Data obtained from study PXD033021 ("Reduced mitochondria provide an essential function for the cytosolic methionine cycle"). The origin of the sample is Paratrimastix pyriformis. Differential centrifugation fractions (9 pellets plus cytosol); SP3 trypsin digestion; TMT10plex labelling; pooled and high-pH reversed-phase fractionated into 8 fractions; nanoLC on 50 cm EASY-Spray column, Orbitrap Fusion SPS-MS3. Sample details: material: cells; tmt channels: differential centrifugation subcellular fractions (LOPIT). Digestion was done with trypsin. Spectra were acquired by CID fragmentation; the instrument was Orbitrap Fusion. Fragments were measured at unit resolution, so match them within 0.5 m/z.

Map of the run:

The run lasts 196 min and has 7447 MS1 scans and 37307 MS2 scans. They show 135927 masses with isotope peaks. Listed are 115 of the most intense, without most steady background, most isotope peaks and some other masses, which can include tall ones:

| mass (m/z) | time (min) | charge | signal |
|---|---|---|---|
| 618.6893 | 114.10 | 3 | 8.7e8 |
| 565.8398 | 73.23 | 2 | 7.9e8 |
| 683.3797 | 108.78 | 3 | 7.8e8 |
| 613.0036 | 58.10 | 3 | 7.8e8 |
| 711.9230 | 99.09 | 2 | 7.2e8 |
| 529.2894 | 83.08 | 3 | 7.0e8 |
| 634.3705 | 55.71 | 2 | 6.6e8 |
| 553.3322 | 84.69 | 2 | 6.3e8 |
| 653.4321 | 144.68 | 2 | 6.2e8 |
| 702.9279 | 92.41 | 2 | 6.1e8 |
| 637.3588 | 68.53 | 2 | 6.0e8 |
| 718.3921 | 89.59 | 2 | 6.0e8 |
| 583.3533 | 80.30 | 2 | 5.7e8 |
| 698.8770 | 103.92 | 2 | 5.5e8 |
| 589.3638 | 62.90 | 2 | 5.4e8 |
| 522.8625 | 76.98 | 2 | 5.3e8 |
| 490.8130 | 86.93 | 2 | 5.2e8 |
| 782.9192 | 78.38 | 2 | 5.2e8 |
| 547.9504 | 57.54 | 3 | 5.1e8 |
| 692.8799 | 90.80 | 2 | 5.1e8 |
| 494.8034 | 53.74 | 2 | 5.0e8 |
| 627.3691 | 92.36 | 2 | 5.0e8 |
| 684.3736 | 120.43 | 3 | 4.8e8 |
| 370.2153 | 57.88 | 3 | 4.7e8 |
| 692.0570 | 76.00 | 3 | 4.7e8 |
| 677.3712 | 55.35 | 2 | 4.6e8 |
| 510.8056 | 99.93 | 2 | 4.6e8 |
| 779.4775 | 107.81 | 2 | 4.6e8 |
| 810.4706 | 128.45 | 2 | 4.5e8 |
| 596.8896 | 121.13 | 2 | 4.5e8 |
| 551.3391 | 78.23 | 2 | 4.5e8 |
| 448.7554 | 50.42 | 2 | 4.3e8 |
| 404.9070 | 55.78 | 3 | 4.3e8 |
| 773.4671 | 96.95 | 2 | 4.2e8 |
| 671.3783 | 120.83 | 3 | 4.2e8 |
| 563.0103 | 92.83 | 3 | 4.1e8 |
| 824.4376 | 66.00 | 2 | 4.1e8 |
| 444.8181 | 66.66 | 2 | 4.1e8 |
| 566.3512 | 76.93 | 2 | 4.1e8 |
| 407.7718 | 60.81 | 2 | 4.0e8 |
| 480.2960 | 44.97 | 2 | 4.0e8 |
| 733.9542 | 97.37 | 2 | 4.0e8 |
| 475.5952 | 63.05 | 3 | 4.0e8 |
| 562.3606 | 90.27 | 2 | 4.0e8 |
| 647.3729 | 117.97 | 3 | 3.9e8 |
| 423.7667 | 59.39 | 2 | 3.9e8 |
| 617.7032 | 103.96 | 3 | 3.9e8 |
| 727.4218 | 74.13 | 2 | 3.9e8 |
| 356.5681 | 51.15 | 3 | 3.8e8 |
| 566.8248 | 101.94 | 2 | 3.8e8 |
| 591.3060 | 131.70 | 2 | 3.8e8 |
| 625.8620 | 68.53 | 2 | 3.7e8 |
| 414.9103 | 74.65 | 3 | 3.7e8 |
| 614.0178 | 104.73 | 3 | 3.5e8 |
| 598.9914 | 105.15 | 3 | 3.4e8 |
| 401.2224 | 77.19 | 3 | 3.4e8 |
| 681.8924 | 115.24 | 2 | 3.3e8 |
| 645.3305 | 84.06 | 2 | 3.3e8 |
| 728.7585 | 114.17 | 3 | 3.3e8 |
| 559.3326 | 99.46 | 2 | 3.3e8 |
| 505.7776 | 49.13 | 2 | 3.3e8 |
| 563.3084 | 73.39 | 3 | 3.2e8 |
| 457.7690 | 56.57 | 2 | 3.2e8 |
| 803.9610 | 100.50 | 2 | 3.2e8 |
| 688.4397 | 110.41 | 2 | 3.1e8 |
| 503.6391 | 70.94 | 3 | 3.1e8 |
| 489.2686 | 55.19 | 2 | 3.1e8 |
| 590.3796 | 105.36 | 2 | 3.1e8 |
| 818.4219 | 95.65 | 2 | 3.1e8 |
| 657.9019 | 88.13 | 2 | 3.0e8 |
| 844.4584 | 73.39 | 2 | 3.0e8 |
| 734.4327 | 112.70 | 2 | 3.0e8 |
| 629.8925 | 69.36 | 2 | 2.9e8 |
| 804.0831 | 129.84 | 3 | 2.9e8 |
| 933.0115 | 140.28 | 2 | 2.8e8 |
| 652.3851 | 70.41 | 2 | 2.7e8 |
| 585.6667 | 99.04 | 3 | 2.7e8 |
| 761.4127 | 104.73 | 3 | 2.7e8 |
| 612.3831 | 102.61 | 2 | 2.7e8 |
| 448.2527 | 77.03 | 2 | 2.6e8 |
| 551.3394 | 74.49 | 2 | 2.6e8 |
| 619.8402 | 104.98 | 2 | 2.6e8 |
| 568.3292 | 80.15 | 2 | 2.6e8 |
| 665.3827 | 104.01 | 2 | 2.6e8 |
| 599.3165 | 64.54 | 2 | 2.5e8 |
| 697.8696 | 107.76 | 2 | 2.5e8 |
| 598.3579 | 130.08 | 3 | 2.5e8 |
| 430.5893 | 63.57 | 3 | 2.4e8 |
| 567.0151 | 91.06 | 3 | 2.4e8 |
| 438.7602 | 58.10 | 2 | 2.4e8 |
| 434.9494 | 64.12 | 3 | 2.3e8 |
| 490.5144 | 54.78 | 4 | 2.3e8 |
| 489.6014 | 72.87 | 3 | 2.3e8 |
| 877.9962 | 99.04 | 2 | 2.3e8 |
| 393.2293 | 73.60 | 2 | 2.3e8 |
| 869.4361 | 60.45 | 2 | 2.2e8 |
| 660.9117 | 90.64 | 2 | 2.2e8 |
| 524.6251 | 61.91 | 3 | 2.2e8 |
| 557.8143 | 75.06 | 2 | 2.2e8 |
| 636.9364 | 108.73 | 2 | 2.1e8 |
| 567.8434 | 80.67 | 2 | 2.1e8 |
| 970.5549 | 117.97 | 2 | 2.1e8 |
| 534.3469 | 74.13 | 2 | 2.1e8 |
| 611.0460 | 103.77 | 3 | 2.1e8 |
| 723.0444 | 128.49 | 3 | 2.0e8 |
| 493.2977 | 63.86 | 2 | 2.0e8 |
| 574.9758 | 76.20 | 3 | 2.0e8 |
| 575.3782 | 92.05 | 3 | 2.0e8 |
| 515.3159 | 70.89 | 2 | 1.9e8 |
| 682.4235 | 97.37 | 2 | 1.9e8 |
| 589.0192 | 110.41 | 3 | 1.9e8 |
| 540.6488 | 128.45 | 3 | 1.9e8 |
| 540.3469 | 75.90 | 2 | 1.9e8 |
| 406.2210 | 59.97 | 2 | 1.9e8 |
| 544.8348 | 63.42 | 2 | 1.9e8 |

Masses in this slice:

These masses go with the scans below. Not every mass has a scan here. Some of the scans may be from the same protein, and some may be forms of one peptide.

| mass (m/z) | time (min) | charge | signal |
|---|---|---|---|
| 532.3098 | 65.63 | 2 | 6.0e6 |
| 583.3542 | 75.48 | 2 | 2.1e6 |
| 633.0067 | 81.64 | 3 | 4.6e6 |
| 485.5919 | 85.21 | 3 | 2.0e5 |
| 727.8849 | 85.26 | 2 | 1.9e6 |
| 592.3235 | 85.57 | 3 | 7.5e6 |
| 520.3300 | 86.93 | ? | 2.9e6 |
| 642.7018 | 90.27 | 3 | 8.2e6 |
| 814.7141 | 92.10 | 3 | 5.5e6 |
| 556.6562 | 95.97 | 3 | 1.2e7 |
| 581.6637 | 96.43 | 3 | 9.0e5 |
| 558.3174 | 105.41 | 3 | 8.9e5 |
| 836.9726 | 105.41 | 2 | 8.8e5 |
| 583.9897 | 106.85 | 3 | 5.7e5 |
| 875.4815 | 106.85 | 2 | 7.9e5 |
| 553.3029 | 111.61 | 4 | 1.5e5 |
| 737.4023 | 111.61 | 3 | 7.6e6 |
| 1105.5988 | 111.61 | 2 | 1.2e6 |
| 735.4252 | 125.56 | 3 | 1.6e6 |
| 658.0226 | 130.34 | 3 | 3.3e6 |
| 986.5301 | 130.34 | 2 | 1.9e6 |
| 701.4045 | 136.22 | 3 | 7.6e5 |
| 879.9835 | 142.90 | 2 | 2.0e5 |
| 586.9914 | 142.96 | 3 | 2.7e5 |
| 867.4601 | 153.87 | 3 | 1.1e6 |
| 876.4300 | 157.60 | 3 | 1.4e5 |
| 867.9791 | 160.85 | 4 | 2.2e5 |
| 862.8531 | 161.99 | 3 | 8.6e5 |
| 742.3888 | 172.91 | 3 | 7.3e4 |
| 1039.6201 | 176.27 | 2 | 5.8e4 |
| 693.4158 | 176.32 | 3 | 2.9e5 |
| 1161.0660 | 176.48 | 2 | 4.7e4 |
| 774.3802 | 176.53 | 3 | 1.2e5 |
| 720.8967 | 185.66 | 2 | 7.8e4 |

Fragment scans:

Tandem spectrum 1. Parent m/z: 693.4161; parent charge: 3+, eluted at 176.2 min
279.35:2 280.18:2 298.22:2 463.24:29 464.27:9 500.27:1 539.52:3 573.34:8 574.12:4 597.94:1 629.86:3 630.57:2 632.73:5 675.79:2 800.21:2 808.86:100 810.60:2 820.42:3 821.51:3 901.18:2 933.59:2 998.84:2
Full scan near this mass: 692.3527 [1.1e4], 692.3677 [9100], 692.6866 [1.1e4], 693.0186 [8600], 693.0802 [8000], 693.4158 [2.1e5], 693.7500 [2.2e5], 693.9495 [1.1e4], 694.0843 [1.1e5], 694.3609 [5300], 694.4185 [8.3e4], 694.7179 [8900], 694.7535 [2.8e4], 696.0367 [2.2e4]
Peaks accounted for: y4 (463.24), y5 (820.42), y6 (933.59), b8++ (573.34), b9++ (629.86), b10++ (808.86), y4 isotope (464.27)
Likeliest peptide: (+229.16)-ELIADLNFLK(+229.16)PSLF [high]
Protein: Long chain acyl-CoA synthetase 7 (PAPYR_4193, A0ABQ8UP42)

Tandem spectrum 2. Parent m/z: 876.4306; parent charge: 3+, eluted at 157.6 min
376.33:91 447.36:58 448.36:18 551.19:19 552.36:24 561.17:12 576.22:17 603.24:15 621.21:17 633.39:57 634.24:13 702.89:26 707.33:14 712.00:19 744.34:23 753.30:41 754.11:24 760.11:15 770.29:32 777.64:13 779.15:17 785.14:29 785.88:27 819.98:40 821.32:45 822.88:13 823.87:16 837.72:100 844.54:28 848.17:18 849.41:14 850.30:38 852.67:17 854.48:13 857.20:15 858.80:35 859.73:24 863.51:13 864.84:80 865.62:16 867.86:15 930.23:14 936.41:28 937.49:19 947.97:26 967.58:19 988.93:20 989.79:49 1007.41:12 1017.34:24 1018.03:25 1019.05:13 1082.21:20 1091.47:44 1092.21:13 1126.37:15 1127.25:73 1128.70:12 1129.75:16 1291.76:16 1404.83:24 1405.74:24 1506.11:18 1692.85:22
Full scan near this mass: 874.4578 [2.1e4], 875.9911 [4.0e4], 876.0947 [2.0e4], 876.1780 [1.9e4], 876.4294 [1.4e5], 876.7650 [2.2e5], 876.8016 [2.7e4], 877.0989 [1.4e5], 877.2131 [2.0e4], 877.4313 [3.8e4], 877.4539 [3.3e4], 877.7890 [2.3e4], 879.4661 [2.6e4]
Peaks accounted for: none
Likeliest peptide: unassigned

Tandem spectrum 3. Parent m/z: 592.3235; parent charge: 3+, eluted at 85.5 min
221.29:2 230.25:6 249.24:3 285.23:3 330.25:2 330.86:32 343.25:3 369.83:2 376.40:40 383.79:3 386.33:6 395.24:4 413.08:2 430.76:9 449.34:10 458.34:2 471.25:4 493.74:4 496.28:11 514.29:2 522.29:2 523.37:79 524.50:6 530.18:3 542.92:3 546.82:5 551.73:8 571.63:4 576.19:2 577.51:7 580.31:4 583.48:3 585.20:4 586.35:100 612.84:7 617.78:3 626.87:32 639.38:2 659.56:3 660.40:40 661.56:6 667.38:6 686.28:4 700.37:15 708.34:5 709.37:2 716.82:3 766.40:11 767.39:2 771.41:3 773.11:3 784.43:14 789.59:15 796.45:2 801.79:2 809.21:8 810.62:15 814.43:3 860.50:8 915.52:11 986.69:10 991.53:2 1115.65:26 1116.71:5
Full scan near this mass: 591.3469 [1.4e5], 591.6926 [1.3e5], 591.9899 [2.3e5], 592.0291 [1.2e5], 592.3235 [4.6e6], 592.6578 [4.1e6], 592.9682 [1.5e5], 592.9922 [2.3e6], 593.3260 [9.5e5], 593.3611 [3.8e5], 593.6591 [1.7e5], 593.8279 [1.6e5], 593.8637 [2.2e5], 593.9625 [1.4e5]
Peaks accounted for: y1 (376.40), y2 (523.37), y3 (660.40), y3++ (330.86), y4 (789.59), y4++ (395.24), y5 (860.50), y5++ (430.76), y6 (991.53), y6++ (496.28), y7++ (546.82), y10++ (716.82), b1 (343.25), b2 (471.25), b5 (784.43), b6 (915.52), b6++ (458.34), b7 (986.69), b8 (1115.65), b9++ (626.87), b10++ (700.37), b5-H2O (766.40), b5-H2O++ (383.79), b6-H2O++ (449.34), y2 isotope (524.50), y3 isotope (661.56), b8 isotope (1116.71)
Likeliest peptide: (+229.16)-LQDPTMAEHFK(+229.16) [very high]
Protein: Long chain acyl-CoA synthetase 7 (PAPYR_4193, A0ABQ8UP42)

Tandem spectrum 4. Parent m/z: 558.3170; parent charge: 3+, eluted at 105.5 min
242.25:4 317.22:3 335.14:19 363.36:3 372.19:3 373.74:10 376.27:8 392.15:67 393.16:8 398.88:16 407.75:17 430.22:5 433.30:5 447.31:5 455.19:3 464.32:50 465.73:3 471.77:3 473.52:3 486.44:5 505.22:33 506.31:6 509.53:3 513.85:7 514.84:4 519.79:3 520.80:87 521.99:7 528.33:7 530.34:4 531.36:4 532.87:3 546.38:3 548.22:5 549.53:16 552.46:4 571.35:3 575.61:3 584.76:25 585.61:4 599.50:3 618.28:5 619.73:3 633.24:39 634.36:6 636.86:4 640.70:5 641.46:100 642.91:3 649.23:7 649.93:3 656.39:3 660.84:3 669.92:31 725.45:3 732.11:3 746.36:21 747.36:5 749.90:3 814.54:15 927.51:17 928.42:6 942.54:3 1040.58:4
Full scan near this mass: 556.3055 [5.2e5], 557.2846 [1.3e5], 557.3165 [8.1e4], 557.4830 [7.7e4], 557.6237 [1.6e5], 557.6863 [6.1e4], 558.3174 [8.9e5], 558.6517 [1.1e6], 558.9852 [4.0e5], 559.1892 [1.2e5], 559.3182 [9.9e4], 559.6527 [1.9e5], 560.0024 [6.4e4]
Peaks accounted for: y2 (335.14), y3 (392.15), y4 (505.22), y5 (633.24), y6 (746.36), y6++ (373.74), y7++ (430.22), y8++ (465.73), b4 (656.39), b6 (814.54), b6++ (407.75), b7 (927.51), b7++ (464.32), b8 (1040.58), b8++ (520.80), b9++ (584.76), b10++ (641.46), b11++ (669.92), b12++ (749.90), b6-H2O++ (398.88), a3 (571.35), y3 isotope (393.16), y4 isotope (506.31), y5 isotope (634.36), y6 isotope (747.36), b7 isotope (928.42)
Likeliest peptide: (+229.16)-QQIGSALIQLGC(+57.02)R [very high]
Protein: Long chain acyl-CoA synthetase 7 (PAPYR_4193, A0ABQ8UP42)

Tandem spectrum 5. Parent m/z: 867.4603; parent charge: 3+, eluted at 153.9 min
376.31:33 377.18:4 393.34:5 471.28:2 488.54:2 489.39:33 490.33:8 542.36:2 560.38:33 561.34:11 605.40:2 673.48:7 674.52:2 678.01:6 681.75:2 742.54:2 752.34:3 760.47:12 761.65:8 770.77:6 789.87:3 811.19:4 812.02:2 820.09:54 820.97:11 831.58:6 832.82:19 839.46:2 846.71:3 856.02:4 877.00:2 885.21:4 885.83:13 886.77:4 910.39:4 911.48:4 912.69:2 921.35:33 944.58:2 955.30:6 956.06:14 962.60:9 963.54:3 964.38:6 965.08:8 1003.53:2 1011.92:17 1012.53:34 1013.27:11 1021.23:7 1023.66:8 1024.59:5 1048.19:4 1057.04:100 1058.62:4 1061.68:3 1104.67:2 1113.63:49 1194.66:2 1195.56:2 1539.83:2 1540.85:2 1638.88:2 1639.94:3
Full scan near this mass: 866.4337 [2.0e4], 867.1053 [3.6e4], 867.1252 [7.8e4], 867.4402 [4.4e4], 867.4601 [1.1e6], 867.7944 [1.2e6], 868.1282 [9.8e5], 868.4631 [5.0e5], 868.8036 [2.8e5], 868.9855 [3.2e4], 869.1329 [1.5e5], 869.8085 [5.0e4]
Peaks accounted for: y1 (376.31), y2 (489.39), y3 (560.38), y4 (673.48), y5 (760.47), y6 (831.58), y7 (962.60), y8 (1061.68), b1 (393.34), b2 (490.33), b3 (605.40), b4 (752.34), b5 (839.46), b6 (910.39), b7 (1023.66), b9 (1194.66), b10++ (678.01), b12 (1539.83), b13 (1638.88), b13++ (820.09), b14++ (885.83), b15++ (921.35), b16++ (964.38), b17++ (1021.23), y3-H2O (542.36), y5-H2O (742.54), y7-H2O (944.58), b17-H2O++ (1011.92), y1 isotope (377.18), y3 isotope (561.34), y4 isotope (674.52), y5 isotope (761.65), y7 isotope (963.54), b7 isotope (1024.59), b12 isotope (1540.85)
Likeliest peptide: (+229.16)-YPDFSALGNC(+57.02)GQVMASLALK(+229.16) [very high]
Protein: Long chain acyl-CoA synthetase 7 (PAPYR_4193, A0ABQ8UP42)

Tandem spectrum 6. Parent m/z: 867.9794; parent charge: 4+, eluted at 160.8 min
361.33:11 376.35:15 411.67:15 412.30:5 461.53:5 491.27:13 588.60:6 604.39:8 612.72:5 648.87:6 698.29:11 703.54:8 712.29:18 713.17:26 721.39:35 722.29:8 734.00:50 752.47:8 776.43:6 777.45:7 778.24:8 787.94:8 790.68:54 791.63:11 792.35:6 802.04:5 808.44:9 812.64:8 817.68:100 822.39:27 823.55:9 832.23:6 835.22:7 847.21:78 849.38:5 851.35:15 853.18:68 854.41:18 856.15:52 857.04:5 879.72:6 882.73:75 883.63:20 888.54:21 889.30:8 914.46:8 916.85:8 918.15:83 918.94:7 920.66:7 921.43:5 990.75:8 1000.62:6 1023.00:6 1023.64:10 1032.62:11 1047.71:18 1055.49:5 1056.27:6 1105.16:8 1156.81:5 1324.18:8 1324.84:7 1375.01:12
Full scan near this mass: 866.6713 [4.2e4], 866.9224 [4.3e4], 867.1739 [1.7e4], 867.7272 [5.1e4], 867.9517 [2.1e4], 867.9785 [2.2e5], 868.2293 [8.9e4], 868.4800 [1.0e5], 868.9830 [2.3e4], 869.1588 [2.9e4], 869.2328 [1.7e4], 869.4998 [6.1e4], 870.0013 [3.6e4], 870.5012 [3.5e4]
Peaks accounted for: y1 (376.35), y4 (721.39), y4++ (361.33), y5 (822.39), y5++ (411.67), y6++ (461.53), y10++ (712.29), y12++ (817.68), y13++ (853.18), y14++ (888.54), b9++ (648.87), b10++ (698.29), b11++ (734.00), b12++ (790.68), b13++ (847.21), b14++ (882.73), b15++ (918.15), b17++ (1023.00), y4 isotope (722.29), y5 isotope (823.55)
Likeliest peptide: (+229.16)-LNHYEIPEAVALLAAPIPEEFVTPTM(+15.99)K(+229.16) at M+1 [high]
Protein: Long chain acyl-CoA synthetase 7 (PAPYR_4193, A0ABQ8UP42)

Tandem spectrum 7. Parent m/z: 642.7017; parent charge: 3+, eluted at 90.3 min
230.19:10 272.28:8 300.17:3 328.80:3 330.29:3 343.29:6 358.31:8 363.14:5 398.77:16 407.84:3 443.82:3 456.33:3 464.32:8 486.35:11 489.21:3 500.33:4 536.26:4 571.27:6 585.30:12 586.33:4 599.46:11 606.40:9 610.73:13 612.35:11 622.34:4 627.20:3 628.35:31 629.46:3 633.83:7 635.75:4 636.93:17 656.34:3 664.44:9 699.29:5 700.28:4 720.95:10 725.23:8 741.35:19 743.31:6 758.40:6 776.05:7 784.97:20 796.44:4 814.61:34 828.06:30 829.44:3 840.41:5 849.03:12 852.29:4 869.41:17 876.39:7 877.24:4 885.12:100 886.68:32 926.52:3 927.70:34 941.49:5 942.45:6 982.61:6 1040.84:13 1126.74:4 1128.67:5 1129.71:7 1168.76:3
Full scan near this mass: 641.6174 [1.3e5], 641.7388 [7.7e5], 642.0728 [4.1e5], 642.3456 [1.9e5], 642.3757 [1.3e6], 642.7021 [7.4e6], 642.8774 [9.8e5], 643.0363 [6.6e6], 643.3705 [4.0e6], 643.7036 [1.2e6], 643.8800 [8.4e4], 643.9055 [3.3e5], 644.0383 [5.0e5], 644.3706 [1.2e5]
Against scan 4, the neutral mass is about 253.15 Da heavier. Recurring here: scan 4's b6, b7 and b8. Shifted by that mass, divided by the ion's charge: that scan's y5 to 886.68 (y7 here), y6++ to 500.33 (y8++ here).
Peaks accounted for: y2 (272.28), y7 (886.68), y7++ (443.82), y8++ (500.33), y12++ (664.44), y13++ (720.95), y14++ (784.97), b1 (358.31), b2 (486.35), b3 (599.46), b6 (814.61), b7 (927.70), b8 (1040.84), b9 (1168.76), b9++ (585.30), b13++ (828.06), y8-NH3 (982.61), a1 (330.29), parent-H2O+++ (636.93)
Likeliest peptide: (+229.16)-QQIGSALIQLGC(+57.02)RPR [very high]
Protein: Long chain acyl-CoA synthetase 7 (PAPYR_4193, A0ABQ8UP42)

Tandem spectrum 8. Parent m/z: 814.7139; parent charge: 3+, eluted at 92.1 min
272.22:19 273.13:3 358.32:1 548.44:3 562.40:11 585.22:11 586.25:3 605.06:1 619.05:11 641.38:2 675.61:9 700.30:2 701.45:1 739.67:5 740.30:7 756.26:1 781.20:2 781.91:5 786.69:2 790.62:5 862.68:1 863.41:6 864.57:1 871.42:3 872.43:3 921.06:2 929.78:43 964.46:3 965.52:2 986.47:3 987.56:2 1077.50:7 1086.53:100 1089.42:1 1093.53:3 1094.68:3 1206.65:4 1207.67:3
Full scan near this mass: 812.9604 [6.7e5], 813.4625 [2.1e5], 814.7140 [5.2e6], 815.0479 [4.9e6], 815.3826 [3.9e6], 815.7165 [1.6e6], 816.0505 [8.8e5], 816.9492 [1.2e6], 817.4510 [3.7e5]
Peaks accounted for: y2 (272.22), y5 (585.22), y6 (700.30), y7 (863.41), y8 (964.46), y9 (1093.53), y10 (1206.65), b1 (358.32), b4 (641.38), b6 (871.42), b7 (986.47), b8++ (562.40), b9++ (619.05), b10++ (675.61), b12++ (790.62), b14++ (929.78), y5 isotope (586.25), y6 isotope (701.45), y7 isotope (864.57), y8 isotope (965.52), b7 isotope (987.56), y10 isotope (1207.67)
Likeliest peptide: (+229.16)-QPADDDDHLLETYDPTDPR [very high]
Protein: Long chain acyl-CoA synthetase 7 (PAPYR_4193, A0ABQ8UP42)

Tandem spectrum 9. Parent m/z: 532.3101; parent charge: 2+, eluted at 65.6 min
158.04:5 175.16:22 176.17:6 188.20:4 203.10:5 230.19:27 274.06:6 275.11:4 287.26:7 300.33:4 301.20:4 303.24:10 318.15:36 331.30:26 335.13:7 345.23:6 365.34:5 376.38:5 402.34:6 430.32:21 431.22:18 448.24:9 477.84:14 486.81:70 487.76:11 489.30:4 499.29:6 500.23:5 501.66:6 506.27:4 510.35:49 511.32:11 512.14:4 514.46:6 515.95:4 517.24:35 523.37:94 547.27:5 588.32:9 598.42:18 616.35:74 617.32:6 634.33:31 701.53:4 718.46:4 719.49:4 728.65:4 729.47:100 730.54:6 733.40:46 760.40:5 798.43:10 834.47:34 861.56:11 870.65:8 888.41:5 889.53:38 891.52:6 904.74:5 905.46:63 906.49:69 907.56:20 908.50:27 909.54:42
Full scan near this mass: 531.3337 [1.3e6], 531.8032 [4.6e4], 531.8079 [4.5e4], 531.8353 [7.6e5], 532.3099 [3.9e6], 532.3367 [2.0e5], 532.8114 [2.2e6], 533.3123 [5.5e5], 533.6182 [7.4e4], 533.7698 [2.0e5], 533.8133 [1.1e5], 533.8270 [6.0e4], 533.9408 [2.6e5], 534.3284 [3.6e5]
Peaks accounted for: y1 (175.16), y2 (335.13), y3 (448.24), y4 (547.27), y5 (634.33), y6 (733.40), b1 (331.30), b2 (430.32), b3 (517.24), b4 (616.35), b5 (729.47), b6 (889.53), y1-NH3 (158.04), b3-H2O (499.29), b4-H2O (598.42), a1 (303.24), a2 (402.34), a3 (489.30), y5++ or y2-NH3 (318.15), parent-H2O++ (523.37), b5 isotope (730.54)
Likeliest peptide: (+229.16)-TVSVLC(+57.02)R [very high]
Protein: Transmembrane protein (PAPYR_4198, A0ABQ8UMV9)

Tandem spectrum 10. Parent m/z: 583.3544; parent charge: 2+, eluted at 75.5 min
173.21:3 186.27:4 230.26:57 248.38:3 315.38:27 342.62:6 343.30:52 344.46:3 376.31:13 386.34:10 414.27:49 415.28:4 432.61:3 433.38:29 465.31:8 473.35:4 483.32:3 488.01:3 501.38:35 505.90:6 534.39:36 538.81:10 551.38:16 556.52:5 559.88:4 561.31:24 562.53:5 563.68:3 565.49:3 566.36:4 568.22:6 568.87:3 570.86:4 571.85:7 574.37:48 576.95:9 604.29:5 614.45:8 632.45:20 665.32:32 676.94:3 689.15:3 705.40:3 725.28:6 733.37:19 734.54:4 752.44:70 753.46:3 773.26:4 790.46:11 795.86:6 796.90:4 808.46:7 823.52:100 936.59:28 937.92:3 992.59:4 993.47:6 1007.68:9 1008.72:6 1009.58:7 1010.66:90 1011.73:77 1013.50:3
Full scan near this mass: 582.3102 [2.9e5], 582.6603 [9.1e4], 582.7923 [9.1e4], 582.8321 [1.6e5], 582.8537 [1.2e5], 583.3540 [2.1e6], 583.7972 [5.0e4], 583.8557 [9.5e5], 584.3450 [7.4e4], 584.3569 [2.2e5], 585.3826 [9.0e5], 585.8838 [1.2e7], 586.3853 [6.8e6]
Peaks accounted for: y1 (376.31), y3 (534.39), y4 (665.32), y5 (752.44), y6 (823.52), b1 (343.30), b2 (414.27), b3 (501.38), b4 (632.45), b6 (790.46), b3-H2O (483.32), b4-H2O (614.45), a1 (315.38), a2 (386.34), a3 (473.35), parent-H2O++ (574.37), b2 isotope (415.28), y5 isotope (753.46)
Likeliest peptide: (+229.16)-LASMGTK(+229.16) [high]; (+229.16)-LASMTGK(+229.16) [very low]
Protein: Oxidoreductase (PAPYR_10855, A0ABQ8U529)

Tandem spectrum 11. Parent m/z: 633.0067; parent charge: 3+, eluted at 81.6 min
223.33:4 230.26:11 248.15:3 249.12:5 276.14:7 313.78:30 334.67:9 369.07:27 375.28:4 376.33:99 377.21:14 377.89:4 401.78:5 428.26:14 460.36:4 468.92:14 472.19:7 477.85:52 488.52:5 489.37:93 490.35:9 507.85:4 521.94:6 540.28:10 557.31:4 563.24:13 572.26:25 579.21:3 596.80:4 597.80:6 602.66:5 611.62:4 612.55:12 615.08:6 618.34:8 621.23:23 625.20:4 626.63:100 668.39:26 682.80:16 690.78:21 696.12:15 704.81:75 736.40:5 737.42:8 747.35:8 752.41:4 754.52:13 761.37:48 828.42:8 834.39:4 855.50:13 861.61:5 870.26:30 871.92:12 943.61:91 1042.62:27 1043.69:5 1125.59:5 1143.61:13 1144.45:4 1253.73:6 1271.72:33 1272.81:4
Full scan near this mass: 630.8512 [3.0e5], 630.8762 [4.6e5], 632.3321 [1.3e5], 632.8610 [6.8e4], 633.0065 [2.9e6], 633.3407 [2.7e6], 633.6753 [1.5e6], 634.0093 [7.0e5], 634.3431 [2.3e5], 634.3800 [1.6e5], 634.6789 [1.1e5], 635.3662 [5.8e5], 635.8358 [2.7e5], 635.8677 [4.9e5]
Peaks accounted for: y1 (376.33), y2 (489.37), y3 (626.63), y3++ (313.78), y4 (754.52), y4++ (377.89), y5 (855.50), y5++ (428.26), y6++ (477.85), y10+++ (507.85), b2 (540.28), b3 (668.39), b4 (828.42), b5 (943.61), b6 (1042.62), b6++ (521.94), b7 (1143.61), b7++ (572.26), b8 (1271.72), b9++ (704.81), y4-NH3 (737.42), y6-H2O++ (468.92), b7-H2O (1125.59), b7-H2O++ (563.24), b9-H2O++ (696.12), b10++ or y10++ (761.37), y2 isotope (490.35), b6 isotope (1043.69), b7 isotope (1144.45), b8 isotope (1272.81)
Likeliest peptide: (+229.16)-FYQC(+57.02)DVTQHIK(+229.16) [very high]
Protein: Oxidoreductase (PAPYR_10855, A0ABQ8U529)

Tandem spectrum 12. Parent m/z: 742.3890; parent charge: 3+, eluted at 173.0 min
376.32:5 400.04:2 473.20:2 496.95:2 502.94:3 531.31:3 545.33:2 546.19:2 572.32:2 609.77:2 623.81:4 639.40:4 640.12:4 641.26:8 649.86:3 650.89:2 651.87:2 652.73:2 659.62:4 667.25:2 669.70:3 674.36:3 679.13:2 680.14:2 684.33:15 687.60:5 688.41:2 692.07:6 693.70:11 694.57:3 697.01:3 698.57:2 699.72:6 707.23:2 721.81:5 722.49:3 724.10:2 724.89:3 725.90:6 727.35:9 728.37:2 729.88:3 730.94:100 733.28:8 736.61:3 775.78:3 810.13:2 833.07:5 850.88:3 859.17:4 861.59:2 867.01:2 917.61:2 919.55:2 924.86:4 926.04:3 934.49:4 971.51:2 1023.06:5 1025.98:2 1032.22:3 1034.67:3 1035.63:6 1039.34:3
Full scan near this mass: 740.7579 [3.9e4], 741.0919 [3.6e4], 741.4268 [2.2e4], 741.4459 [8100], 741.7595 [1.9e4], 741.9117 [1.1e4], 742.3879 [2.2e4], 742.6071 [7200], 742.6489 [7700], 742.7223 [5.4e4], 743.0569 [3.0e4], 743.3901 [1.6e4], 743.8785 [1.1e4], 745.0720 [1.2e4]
Peaks accounted for: none
Likeliest peptide: unknown

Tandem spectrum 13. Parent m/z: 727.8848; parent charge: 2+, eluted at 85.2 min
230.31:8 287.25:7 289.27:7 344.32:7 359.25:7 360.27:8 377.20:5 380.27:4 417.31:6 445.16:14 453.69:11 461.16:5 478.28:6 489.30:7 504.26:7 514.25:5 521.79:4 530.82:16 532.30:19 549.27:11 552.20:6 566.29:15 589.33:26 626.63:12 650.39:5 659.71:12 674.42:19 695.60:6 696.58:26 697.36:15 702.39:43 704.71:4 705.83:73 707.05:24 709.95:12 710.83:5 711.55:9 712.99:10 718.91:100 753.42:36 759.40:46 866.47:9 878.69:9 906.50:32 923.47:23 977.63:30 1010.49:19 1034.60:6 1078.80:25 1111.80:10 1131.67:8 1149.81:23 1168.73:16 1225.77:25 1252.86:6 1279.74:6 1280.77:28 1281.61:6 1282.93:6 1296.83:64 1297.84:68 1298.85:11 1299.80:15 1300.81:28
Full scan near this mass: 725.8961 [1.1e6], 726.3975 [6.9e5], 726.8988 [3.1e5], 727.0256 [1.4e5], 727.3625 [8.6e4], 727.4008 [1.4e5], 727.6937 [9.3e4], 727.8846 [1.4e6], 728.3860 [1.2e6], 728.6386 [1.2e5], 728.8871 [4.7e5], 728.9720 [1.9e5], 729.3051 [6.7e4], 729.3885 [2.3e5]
Peaks accounted for: y3 (377.20), y4 (478.28), y5 (549.27), y6 (696.58), y7 (753.42), y8 (866.47), y9 (923.47), y10 (1010.49), y11 (1111.80), y12 (1168.73), b1 (287.25), b2 (344.32), b3 (445.16), b4 (532.30), b5 (589.33), b6 (702.39), b7 (759.40), b8 (906.50), b9 (977.63), b10 (1078.80), b11 (1149.81), b12 (1280.77), y2-NH3 (289.27), y3-H2O (359.25), y3-NH3 (360.27), y4-NH3 (461.16), b4-H2O (514.25), b11-H2O (1131.67), a3 (417.31), a4 (504.26), a6 (674.42), parent-H2O++ (718.91), b12 isotope (1281.61)
Likeliest peptide: (+229.16)-GGTSGIGFATAMR [very high]
Protein: Oxidoreductase (PAPYR_10855, A0ABQ8U529)

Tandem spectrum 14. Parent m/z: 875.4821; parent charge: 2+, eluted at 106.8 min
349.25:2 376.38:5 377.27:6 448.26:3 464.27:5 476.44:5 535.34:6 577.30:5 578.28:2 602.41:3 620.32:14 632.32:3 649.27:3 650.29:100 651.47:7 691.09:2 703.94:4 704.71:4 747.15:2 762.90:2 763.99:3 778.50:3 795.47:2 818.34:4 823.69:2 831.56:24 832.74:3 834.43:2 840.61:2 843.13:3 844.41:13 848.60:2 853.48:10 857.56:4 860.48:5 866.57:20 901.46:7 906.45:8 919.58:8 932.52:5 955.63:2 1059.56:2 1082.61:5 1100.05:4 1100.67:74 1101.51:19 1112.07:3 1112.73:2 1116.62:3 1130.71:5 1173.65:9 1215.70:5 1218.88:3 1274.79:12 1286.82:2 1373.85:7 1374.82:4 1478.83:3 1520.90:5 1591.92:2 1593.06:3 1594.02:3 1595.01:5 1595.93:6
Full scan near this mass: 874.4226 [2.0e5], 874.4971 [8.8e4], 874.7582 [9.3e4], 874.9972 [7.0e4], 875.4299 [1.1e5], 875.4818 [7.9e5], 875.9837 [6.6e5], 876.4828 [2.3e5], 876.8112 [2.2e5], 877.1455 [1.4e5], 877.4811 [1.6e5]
Peaks accounted for: y7 (844.41), y9 (1059.56), y10 (1116.62), y11 (1173.65), y12 (1274.79), y13 (1373.85), b1 (377.27), b2 (476.44), b3 (577.30), b6 (778.50), b7 (906.45), b12 (1478.83), y8-NH3 (955.63), a1 (349.25), a2 (448.26), parent-H2O++ (866.57), b3 isotope (578.28), y13 isotope (1374.82)
Likeliest peptide: (+229.16)-FVTGGSQPSQLFPR [very high]
Protein: Dynein assembly factor 3 (PAPYR_8006, A0ABQ8UBP4)

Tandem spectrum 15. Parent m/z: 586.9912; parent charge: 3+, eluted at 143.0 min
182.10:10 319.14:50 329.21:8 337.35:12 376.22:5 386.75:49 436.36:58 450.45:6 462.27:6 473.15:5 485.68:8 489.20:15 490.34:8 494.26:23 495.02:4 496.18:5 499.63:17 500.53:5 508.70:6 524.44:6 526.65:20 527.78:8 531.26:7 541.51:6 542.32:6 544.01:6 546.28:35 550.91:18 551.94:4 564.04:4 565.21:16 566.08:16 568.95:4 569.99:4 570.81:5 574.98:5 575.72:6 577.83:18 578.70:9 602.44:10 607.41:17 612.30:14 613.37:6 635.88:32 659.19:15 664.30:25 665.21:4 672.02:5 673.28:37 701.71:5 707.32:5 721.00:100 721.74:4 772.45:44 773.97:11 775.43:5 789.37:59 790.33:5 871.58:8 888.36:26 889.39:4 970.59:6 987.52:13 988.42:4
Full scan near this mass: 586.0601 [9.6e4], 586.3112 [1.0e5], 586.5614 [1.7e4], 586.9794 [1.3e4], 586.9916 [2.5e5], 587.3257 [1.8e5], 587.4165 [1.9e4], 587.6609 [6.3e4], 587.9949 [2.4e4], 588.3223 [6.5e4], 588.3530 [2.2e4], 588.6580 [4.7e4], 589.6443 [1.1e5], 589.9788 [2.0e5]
Peaks accounted for: y1 (182.10), y2 (319.14), y4 (489.20), y5 (546.28), y6 (659.19), y8 (888.36), y9 (987.52), y9++ (494.26), y10++ (544.01), y14++ (721.74), b3 (531.26), b4 (602.44), b5 (673.28), b5++ (337.35), b6 (772.45), b6++ (386.75), b7 (871.58), b7++ (436.36), b9++ (550.91), b10++ (607.41), b11++ (635.88), b12++ (664.30), b13++ (721.00), b14++ (789.37), y8 isotope (889.39), y9 isotope (988.42)
Likeliest peptide: (+229.16)-STIAAVVNDLGGLHY [very high]
Protein: Oxidoreductase (PAPYR_10855, A0ABQ8U529)

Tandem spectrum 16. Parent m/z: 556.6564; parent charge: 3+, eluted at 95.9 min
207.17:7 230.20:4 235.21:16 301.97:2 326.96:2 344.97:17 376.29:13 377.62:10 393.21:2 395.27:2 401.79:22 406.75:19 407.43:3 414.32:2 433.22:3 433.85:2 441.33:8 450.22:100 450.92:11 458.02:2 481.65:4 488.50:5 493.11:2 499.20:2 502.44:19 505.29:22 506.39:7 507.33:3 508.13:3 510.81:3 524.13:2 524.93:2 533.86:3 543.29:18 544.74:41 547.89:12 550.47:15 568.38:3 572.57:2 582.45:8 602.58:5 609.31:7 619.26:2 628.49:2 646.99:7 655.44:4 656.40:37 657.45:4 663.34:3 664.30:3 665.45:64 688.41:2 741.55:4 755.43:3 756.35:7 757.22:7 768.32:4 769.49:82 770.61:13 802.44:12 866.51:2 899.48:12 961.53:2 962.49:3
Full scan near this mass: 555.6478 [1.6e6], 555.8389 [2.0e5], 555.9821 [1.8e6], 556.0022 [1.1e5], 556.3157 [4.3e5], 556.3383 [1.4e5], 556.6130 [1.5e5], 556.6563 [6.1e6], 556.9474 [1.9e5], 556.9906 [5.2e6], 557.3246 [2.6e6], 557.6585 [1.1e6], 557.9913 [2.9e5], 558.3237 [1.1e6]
Peaks accounted for: y1 (376.29), y2 (505.29), y3 (665.45), y4 (802.44), y4++ (401.79), y5 (899.48), y5++ (450.22), y9++ (663.34), b2 (414.32), b3 (543.29), b4 (656.40), b5 (769.49), b6 (866.51), b6++ (433.85), b7++ (502.44), b8++ (582.45), b9++ (646.99), y5-H2O++ (441.33), y2 isotope (506.39), b4 isotope (657.45), b5 isotope (770.61)
Likeliest peptide: (+229.16)-LAELLPHC(+57.02)EK(+229.16) [very high]
Protein: Acyl-CoA synthetase (PAPYR_4350, A0ABQ8UNM6)

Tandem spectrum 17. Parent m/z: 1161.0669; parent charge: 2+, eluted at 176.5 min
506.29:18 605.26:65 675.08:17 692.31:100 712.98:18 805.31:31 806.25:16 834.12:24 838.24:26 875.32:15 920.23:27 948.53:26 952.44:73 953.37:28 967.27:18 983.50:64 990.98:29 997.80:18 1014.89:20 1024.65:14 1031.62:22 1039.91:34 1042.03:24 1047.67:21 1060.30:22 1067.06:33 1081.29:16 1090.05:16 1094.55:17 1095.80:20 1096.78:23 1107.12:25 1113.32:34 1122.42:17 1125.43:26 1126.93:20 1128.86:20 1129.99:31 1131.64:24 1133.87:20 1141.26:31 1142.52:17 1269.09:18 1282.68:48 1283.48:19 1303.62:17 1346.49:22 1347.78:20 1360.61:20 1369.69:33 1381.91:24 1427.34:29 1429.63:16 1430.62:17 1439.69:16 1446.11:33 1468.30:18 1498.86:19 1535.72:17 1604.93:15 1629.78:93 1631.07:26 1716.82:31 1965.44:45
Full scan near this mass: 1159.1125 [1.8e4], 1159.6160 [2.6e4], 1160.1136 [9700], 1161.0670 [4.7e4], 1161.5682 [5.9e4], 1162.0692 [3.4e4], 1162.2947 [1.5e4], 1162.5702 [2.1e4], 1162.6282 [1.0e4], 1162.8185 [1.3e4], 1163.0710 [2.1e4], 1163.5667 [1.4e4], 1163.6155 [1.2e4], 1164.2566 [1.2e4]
Peaks accounted for: y5 (605.26), y6 (692.31), y7 (805.31), y8 (952.44), y12 (1282.68), y13 (1381.91), b15 (1369.69), b17 (1629.78), b18 (1716.82), b16-H2O (1498.86), y22++ or b12 (1096.78), y7 isotope (806.25), y8 isotope (953.37)
Likeliest peptide: (+42.01)-SGAVPALAAC(+57.02)VGDASFLSPFGER [high]
Protein: Aminotransferase class V-fold PLP-dependent enzyme (PAPYR_5972, A0ABQ8UNI3)

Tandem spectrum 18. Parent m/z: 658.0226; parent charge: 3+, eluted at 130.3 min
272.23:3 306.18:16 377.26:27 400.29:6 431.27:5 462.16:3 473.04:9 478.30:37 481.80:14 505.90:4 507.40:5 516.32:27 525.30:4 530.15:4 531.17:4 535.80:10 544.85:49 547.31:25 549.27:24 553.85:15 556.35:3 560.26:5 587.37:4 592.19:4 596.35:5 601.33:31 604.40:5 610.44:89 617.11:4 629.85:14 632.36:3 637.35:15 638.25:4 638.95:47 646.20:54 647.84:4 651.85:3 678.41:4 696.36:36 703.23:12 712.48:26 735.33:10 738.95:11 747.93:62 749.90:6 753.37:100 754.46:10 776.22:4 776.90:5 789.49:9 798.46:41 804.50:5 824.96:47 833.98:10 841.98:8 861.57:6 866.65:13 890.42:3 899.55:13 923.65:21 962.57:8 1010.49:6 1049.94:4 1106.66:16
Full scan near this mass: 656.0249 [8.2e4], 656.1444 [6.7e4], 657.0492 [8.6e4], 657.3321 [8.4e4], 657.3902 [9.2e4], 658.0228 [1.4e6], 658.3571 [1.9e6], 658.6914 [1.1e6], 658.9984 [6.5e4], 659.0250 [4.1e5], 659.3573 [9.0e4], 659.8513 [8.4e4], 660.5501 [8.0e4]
Against scan 13, the neutral mass is about 517.29 Da heavier. The peaks in common include that scan's y3, y4, y5, y6, y7, y8, y9 and y10. Moved by the same mass: that scan's b1 to 804.50 (b6 here), b2 to 861.57 (b7 here), b3 to 962.57 (b8 here), b5 to 1106.66 (b10 here).
Peaks accounted for: y2 (306.18), y3 (377.26), y4 (478.30), y5 (549.27), y6 (696.36), y7 (753.37), y8 (866.65), y9 (923.65), y10 (1010.49), y10++ (505.90), y11++ (556.35), b2 (400.29), b3 (547.31), b6 (804.50), b7 (861.57), b8 (962.57), b8++ (481.80), b9++ (525.30), b10 (1106.66), b10++ (553.85), b11++ (610.44), b12++ (638.95), b13++ (712.48), b14++ (747.93), b15++ (798.46), b16++ (833.98), b17++ (899.55), y6-H2O (678.41), y7-H2O (735.33), b9-H2O++ (516.32), b10-H2O++ (544.85), b11-H2O++ (601.33), b12-H2O++ (629.85), b14-H2O++ (738.95), b15-H2O++ (789.49), b16-H2O++ (824.96), y7 isotope (754.46)
Likeliest peptide: (+229.16)-VAFISGGTSGIGFATAMR [very high]
Protein: Oxidoreductase (PAPYR_10855, A0ABQ8U529)

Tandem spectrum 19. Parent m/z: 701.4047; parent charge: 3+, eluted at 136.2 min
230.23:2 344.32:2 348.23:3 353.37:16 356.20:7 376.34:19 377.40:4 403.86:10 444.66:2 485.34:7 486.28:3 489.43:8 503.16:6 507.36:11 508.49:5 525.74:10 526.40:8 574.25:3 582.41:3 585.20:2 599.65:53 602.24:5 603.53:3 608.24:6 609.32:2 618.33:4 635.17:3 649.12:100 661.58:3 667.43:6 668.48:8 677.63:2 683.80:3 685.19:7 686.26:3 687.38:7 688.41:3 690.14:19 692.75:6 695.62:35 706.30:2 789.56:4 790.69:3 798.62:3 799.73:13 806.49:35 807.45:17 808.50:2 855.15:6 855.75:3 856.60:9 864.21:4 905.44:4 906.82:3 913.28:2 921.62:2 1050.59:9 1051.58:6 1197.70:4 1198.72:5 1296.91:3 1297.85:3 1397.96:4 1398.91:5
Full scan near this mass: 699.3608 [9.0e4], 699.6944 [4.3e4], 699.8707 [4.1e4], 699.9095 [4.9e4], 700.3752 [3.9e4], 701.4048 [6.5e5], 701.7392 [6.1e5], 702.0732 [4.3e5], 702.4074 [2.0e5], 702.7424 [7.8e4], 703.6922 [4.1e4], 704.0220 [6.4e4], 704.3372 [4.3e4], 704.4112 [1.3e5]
Peaks accounted for: y1 (376.34), y2 (507.36), y4++ (353.37), y5 (806.49), y5++ (403.86), b3 (485.34), b4 (582.41), b7 (921.62), b8 (1050.59), b8++ (525.74), b9 (1197.70), b9++ (599.65), b10 (1296.91), b10++ (649.12), b13++ (798.62), y2-H2O (489.43), y4-H2O (687.38), y1 isotope (377.40), y2 isotope (508.49), y5 isotope (807.45), b8 isotope (1051.58)
Likeliest peptide: (+229.16)-LAAPIPEEFVTPTMK(+229.16) [very high]
Protein: Long chain acyl-CoA synthetase 7 (PAPYR_4193, A0ABQ8UP42)

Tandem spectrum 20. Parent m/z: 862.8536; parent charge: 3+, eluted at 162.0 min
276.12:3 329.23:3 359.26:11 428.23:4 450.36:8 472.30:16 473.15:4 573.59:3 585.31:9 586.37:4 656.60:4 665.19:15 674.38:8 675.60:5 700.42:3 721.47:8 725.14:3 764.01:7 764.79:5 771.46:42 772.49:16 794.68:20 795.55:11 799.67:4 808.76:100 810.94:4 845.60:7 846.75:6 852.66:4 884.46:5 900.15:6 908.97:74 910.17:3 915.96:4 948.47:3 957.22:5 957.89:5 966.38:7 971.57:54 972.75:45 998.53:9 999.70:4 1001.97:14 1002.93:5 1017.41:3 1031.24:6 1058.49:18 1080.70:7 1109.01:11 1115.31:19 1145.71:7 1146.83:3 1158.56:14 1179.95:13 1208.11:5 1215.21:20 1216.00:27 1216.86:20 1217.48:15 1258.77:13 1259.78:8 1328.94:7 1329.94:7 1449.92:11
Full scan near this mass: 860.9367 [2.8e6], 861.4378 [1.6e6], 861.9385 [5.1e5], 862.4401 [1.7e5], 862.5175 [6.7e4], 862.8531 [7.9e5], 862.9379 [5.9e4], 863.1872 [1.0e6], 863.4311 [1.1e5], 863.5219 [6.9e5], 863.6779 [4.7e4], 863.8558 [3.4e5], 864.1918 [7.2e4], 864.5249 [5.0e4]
Compared with scan 1, this peptide measures about 508.31 Da heavier. Recurring here: that scan's b10++. Moved by the same mass: that scan's y4 to 971.57 (y9 here), y5 to 1328.94 (y10 here).
Peaks accounted for: y4 (428.23), y6 (674.38), y9 (971.57), y10 (1328.94), y10++ (665.19), y11++ (721.47), y14++ (908.97), y16++ (1001.97), y17++ (1058.49), b1 (359.26), b2 (472.30), b3 (585.31), b5 (771.46), b6 (884.46), b7 (998.53), b8 (1145.71), b9 (1258.77), b10++ (808.76), b16++ (1109.01), b17++ (1158.56), b10-H2O++ (799.67), b2 isotope (473.15), b3 isotope (586.37), b5 isotope (772.49), b7 isotope (999.70), b8 isotope (1146.83), b9 isotope (1259.78)
Likeliest peptide: (+229.16)-ELIADLNFLK(+229.16)PSLFVGVPR [very high]
Protein: Long chain acyl-CoA synthetase 7 (PAPYR_4193, A0ABQ8UP42)

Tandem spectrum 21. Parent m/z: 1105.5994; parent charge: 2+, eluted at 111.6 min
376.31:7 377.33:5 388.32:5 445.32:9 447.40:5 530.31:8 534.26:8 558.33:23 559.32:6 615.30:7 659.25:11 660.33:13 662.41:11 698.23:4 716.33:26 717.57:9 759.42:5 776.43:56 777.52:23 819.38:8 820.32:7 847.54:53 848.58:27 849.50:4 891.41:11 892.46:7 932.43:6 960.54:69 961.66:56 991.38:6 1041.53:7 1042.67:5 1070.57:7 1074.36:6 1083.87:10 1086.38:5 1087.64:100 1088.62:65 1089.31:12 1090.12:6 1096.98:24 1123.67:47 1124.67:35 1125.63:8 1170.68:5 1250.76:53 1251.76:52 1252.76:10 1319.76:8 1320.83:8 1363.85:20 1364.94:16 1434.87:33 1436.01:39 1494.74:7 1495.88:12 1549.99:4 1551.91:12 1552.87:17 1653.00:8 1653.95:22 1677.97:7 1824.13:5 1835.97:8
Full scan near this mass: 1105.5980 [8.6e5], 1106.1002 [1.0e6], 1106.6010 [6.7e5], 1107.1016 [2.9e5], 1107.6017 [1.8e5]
Peaks accounted for: y1 (376.31), y2 (447.40), y3 (534.26), y5 (662.41), y6 (776.43), y7 (891.41), y9 (1087.64), y10 (1250.76), y11 (1363.85), y12 (1494.74), y13 (1551.91), y14 (1653.00), b2 (388.32), b3 (445.32), b4 (558.33), b5 (659.25), b6 (716.33), b7 (847.54), b8 (960.54), b9 (1123.67), b11 (1319.76), b12 (1434.87), y6-NH3 (759.42), y9-NH3 (1070.57), a4 (530.31), a7 (819.38), a8 (932.43), parent-H2O++ (1096.98), b4 isotope (559.32), y6 isotope (777.52), b7 isotope (848.58), y7 isotope (892.46), y9 isotope (1088.62), b9 isotope (1124.67), y10 isotope (1251.76), b11 isotope (1320.83), y11 isotope (1364.94)
Likeliest peptide: (+229.16)-ASGITGMIYPVDNGASAK(+229.16) [very high]
Protein: Oxidoreductase (PAPYR_10855, A0ABQ8U529)

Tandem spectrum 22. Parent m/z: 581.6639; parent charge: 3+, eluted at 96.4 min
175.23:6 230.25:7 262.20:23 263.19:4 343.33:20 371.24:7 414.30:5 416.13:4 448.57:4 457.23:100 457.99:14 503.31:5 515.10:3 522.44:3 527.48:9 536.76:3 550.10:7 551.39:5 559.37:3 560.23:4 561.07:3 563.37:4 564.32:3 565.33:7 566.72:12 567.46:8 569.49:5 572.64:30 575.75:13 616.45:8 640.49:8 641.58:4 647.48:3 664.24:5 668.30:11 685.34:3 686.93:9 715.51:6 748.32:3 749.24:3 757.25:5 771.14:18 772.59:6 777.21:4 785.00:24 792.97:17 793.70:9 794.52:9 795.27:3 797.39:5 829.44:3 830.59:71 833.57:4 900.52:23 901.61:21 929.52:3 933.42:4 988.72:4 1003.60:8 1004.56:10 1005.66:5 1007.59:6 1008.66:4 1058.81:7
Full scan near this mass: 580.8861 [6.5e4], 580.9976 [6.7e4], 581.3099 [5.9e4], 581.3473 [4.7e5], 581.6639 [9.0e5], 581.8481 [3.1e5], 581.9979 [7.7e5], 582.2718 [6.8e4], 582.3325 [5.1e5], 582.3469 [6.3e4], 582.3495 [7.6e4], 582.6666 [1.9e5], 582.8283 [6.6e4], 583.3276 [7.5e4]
Peaks accounted for: y1 (175.23), y3 (371.24), y4 (527.48), y6++ (343.33), y8++ (457.23), y9++ (515.10), b2 (503.31), b3 (616.45), b4 (715.51), b5 (830.59), b6 (929.52), b7 (1058.81), b10++ (686.93), b12++ (785.00), y5-NH3 (567.46), parent-H2O+++ (575.75)
Likeliest peptide: (+229.16)-WSLVDVETGRPVR [very high]
Protein: Coagulation factor 5/8 type domain protein (PAPYR_1279, A0ABQ8USK9)

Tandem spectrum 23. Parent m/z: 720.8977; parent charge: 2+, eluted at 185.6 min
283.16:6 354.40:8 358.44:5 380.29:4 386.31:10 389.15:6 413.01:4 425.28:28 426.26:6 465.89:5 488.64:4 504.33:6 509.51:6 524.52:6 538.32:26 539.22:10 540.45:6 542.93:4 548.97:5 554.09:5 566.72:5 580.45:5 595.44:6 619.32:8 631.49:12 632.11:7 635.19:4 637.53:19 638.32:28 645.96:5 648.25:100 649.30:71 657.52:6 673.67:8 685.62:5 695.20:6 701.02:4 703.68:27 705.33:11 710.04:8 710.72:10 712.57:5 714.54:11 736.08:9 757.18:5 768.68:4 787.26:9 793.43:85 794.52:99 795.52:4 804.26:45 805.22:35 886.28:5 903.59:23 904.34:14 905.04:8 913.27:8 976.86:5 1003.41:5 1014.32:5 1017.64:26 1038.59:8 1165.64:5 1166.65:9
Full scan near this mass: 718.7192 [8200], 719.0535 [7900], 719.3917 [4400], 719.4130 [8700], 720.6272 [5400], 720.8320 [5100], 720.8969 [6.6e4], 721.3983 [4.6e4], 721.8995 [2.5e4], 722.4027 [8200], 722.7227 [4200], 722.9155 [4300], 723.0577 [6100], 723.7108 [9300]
Peaks accounted for: none
Likeliest peptide: unknown

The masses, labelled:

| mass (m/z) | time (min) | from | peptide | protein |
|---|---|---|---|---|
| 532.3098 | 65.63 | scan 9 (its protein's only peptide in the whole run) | (+229.16)-TVSVLC(+57.02)R | Transmembrane protein (A0ABQ8UMV9) (rests on one peptide) |
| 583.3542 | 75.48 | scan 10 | (+229.16)-LASMGTK(+229.16) | Oxidoreductase (A0ABQ8U529) |
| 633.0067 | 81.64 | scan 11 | (+229.16)-FYQC(+57.02)DVTQHIK(+229.16) | Oxidoreductase (A0ABQ8U529) |
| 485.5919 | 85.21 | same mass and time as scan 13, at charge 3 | (+229.16)-GGTSGIGFATAMR | Oxidoreductase (A0ABQ8U529) |
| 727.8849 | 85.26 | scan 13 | (+229.16)-GGTSGIGFATAMR | Oxidoreductase (A0ABQ8U529) |
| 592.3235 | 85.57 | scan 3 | (+229.16)-LQDPTMAEHFK(+229.16) | Long chain acyl-CoA synthetase 7 (A0ABQ8UP42) |
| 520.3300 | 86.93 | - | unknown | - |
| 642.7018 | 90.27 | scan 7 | (+229.16)-QQIGSALIQLGC(+57.02)RPR | Long chain acyl-CoA synthetase 7 (A0ABQ8UP42) |
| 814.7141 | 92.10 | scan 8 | (+229.16)-QPADDDDHLLETYDPTDPR | Long chain acyl-CoA synthetase 7 (A0ABQ8UP42) |
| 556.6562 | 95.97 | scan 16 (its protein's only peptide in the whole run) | (+229.16)-LAELLPHC(+57.02)EK(+229.16) | Acyl-CoA synthetase (A0ABQ8UNM6) (rests on one peptide) |
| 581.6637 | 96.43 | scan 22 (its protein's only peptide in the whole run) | (+229.16)-WSLVDVETGRPVR | Coagulation factor 5/8 type domain protein (A0ABQ8USK9) (rests on one peptide) |
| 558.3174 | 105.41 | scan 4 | (+229.16)-QQIGSALIQLGC(+57.02)R | Long chain acyl-CoA synthetase 7 (A0ABQ8UP42) |
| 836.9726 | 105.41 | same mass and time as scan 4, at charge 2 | (+229.16)-QQIGSALIQLGC(+57.02)R | Long chain acyl-CoA synthetase 7 (A0ABQ8UP42) |
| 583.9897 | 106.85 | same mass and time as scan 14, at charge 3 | (+229.16)-FVTGGSQPSQLFPR | Dynein assembly factor 3 (A0ABQ8UBP4) |
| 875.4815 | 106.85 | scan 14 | (+229.16)-FVTGGSQPSQLFPR | Dynein assembly factor 3 (A0ABQ8UBP4) |
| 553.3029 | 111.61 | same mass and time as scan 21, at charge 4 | (+229.16)-ASGITGMIYPVDNGASAK(+229.16) | Oxidoreductase (A0ABQ8U529) |
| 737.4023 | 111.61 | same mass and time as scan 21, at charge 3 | (+229.16)-ASGITGMIYPVDNGASAK(+229.16) | Oxidoreductase (A0ABQ8U529) |
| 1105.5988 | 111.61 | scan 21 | (+229.16)-ASGITGMIYPVDNGASAK(+229.16) | Oxidoreductase (A0ABQ8U529) |
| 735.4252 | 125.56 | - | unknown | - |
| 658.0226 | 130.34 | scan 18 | (+229.16)-VAFISGGTSGIGFATAMR | Oxidoreductase (A0ABQ8U529) |
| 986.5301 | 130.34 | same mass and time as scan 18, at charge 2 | (+229.16)-VAFISGGTSGIGFATAMR | Oxidoreductase (A0ABQ8U529) |
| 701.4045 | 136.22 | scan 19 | (+229.16)-LAAPIPEEFVTPTMK(+229.16) | Long chain acyl-CoA synthetase 7 (A0ABQ8UP42) |
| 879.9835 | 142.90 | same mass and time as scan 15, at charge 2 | (+229.16)-STIAAVVNDLGGLHY | Oxidoreductase (A0ABQ8U529) |
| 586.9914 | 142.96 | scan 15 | (+229.16)-STIAAVVNDLGGLHY | Oxidoreductase (A0ABQ8U529) |
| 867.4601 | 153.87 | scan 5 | (+229.16)-YPDFSALGNC(+57.02)GQVMASLALK(+229.16) | Long chain acyl-CoA synthetase 7 (A0ABQ8UP42) |
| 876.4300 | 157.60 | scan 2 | unknown | - |
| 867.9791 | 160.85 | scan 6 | (+229.16)-LNHYEIPEAVALLAAPIPEEFVTPTM(+15.99)K(+229.16) at M+1 | Long chain acyl-CoA synthetase 7 (A0ABQ8UP42) |
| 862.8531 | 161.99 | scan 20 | (+229.16)-ELIADLNFLK(+229.16)PSLFVGVPR | Long chain acyl-CoA synthetase 7 (A0ABQ8UP42) |
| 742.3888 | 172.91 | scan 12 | unknown | - |
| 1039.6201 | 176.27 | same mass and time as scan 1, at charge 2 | (+229.16)-ELIADLNFLK(+229.16)PSLF | Long chain acyl-CoA synthetase 7 (A0ABQ8UP42) |
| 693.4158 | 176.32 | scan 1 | (+229.16)-ELIADLNFLK(+229.16)PSLF | Long chain acyl-CoA synthetase 7 (A0ABQ8UP42) |
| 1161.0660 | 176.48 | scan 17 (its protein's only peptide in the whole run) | (+42.01)-SGAVPALAAC(+57.02)VGDASFLSPFGER | Aminotransferase class V-fold PLP-dependent enzyme (A0ABQ8UNI3) (rests on one peptide) |
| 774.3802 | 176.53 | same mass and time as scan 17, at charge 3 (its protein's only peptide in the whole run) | (+42.01)-SGAVPALAAC(+57.02)VGDASFLSPFGER | Aminotransferase class V-fold PLP-dependent enzyme (A0ABQ8UNI3) (rests on one peptide) |
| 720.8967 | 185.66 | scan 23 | unknown | - |

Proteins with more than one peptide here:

- Scans 1, 3, 4, 5, 6, 7, 8, 19 and 20: 9 peptides of Long chain acyl-CoA synthetase 7 (PAPYR_4193, A0ABQ8UP42). These scans cover residues 140-150, 320-334, 431-449, 613-631, 730-749 and 912-938 of its 972 residues.
- Scans 10, 11, 13, 15, 18 and 21: 6 peptides of Oxidoreductase (PAPYR_10855, A0ABQ8U529). These scans cover residues 33-57, 90-100, 103-117 and 291-308 of its 308 residues.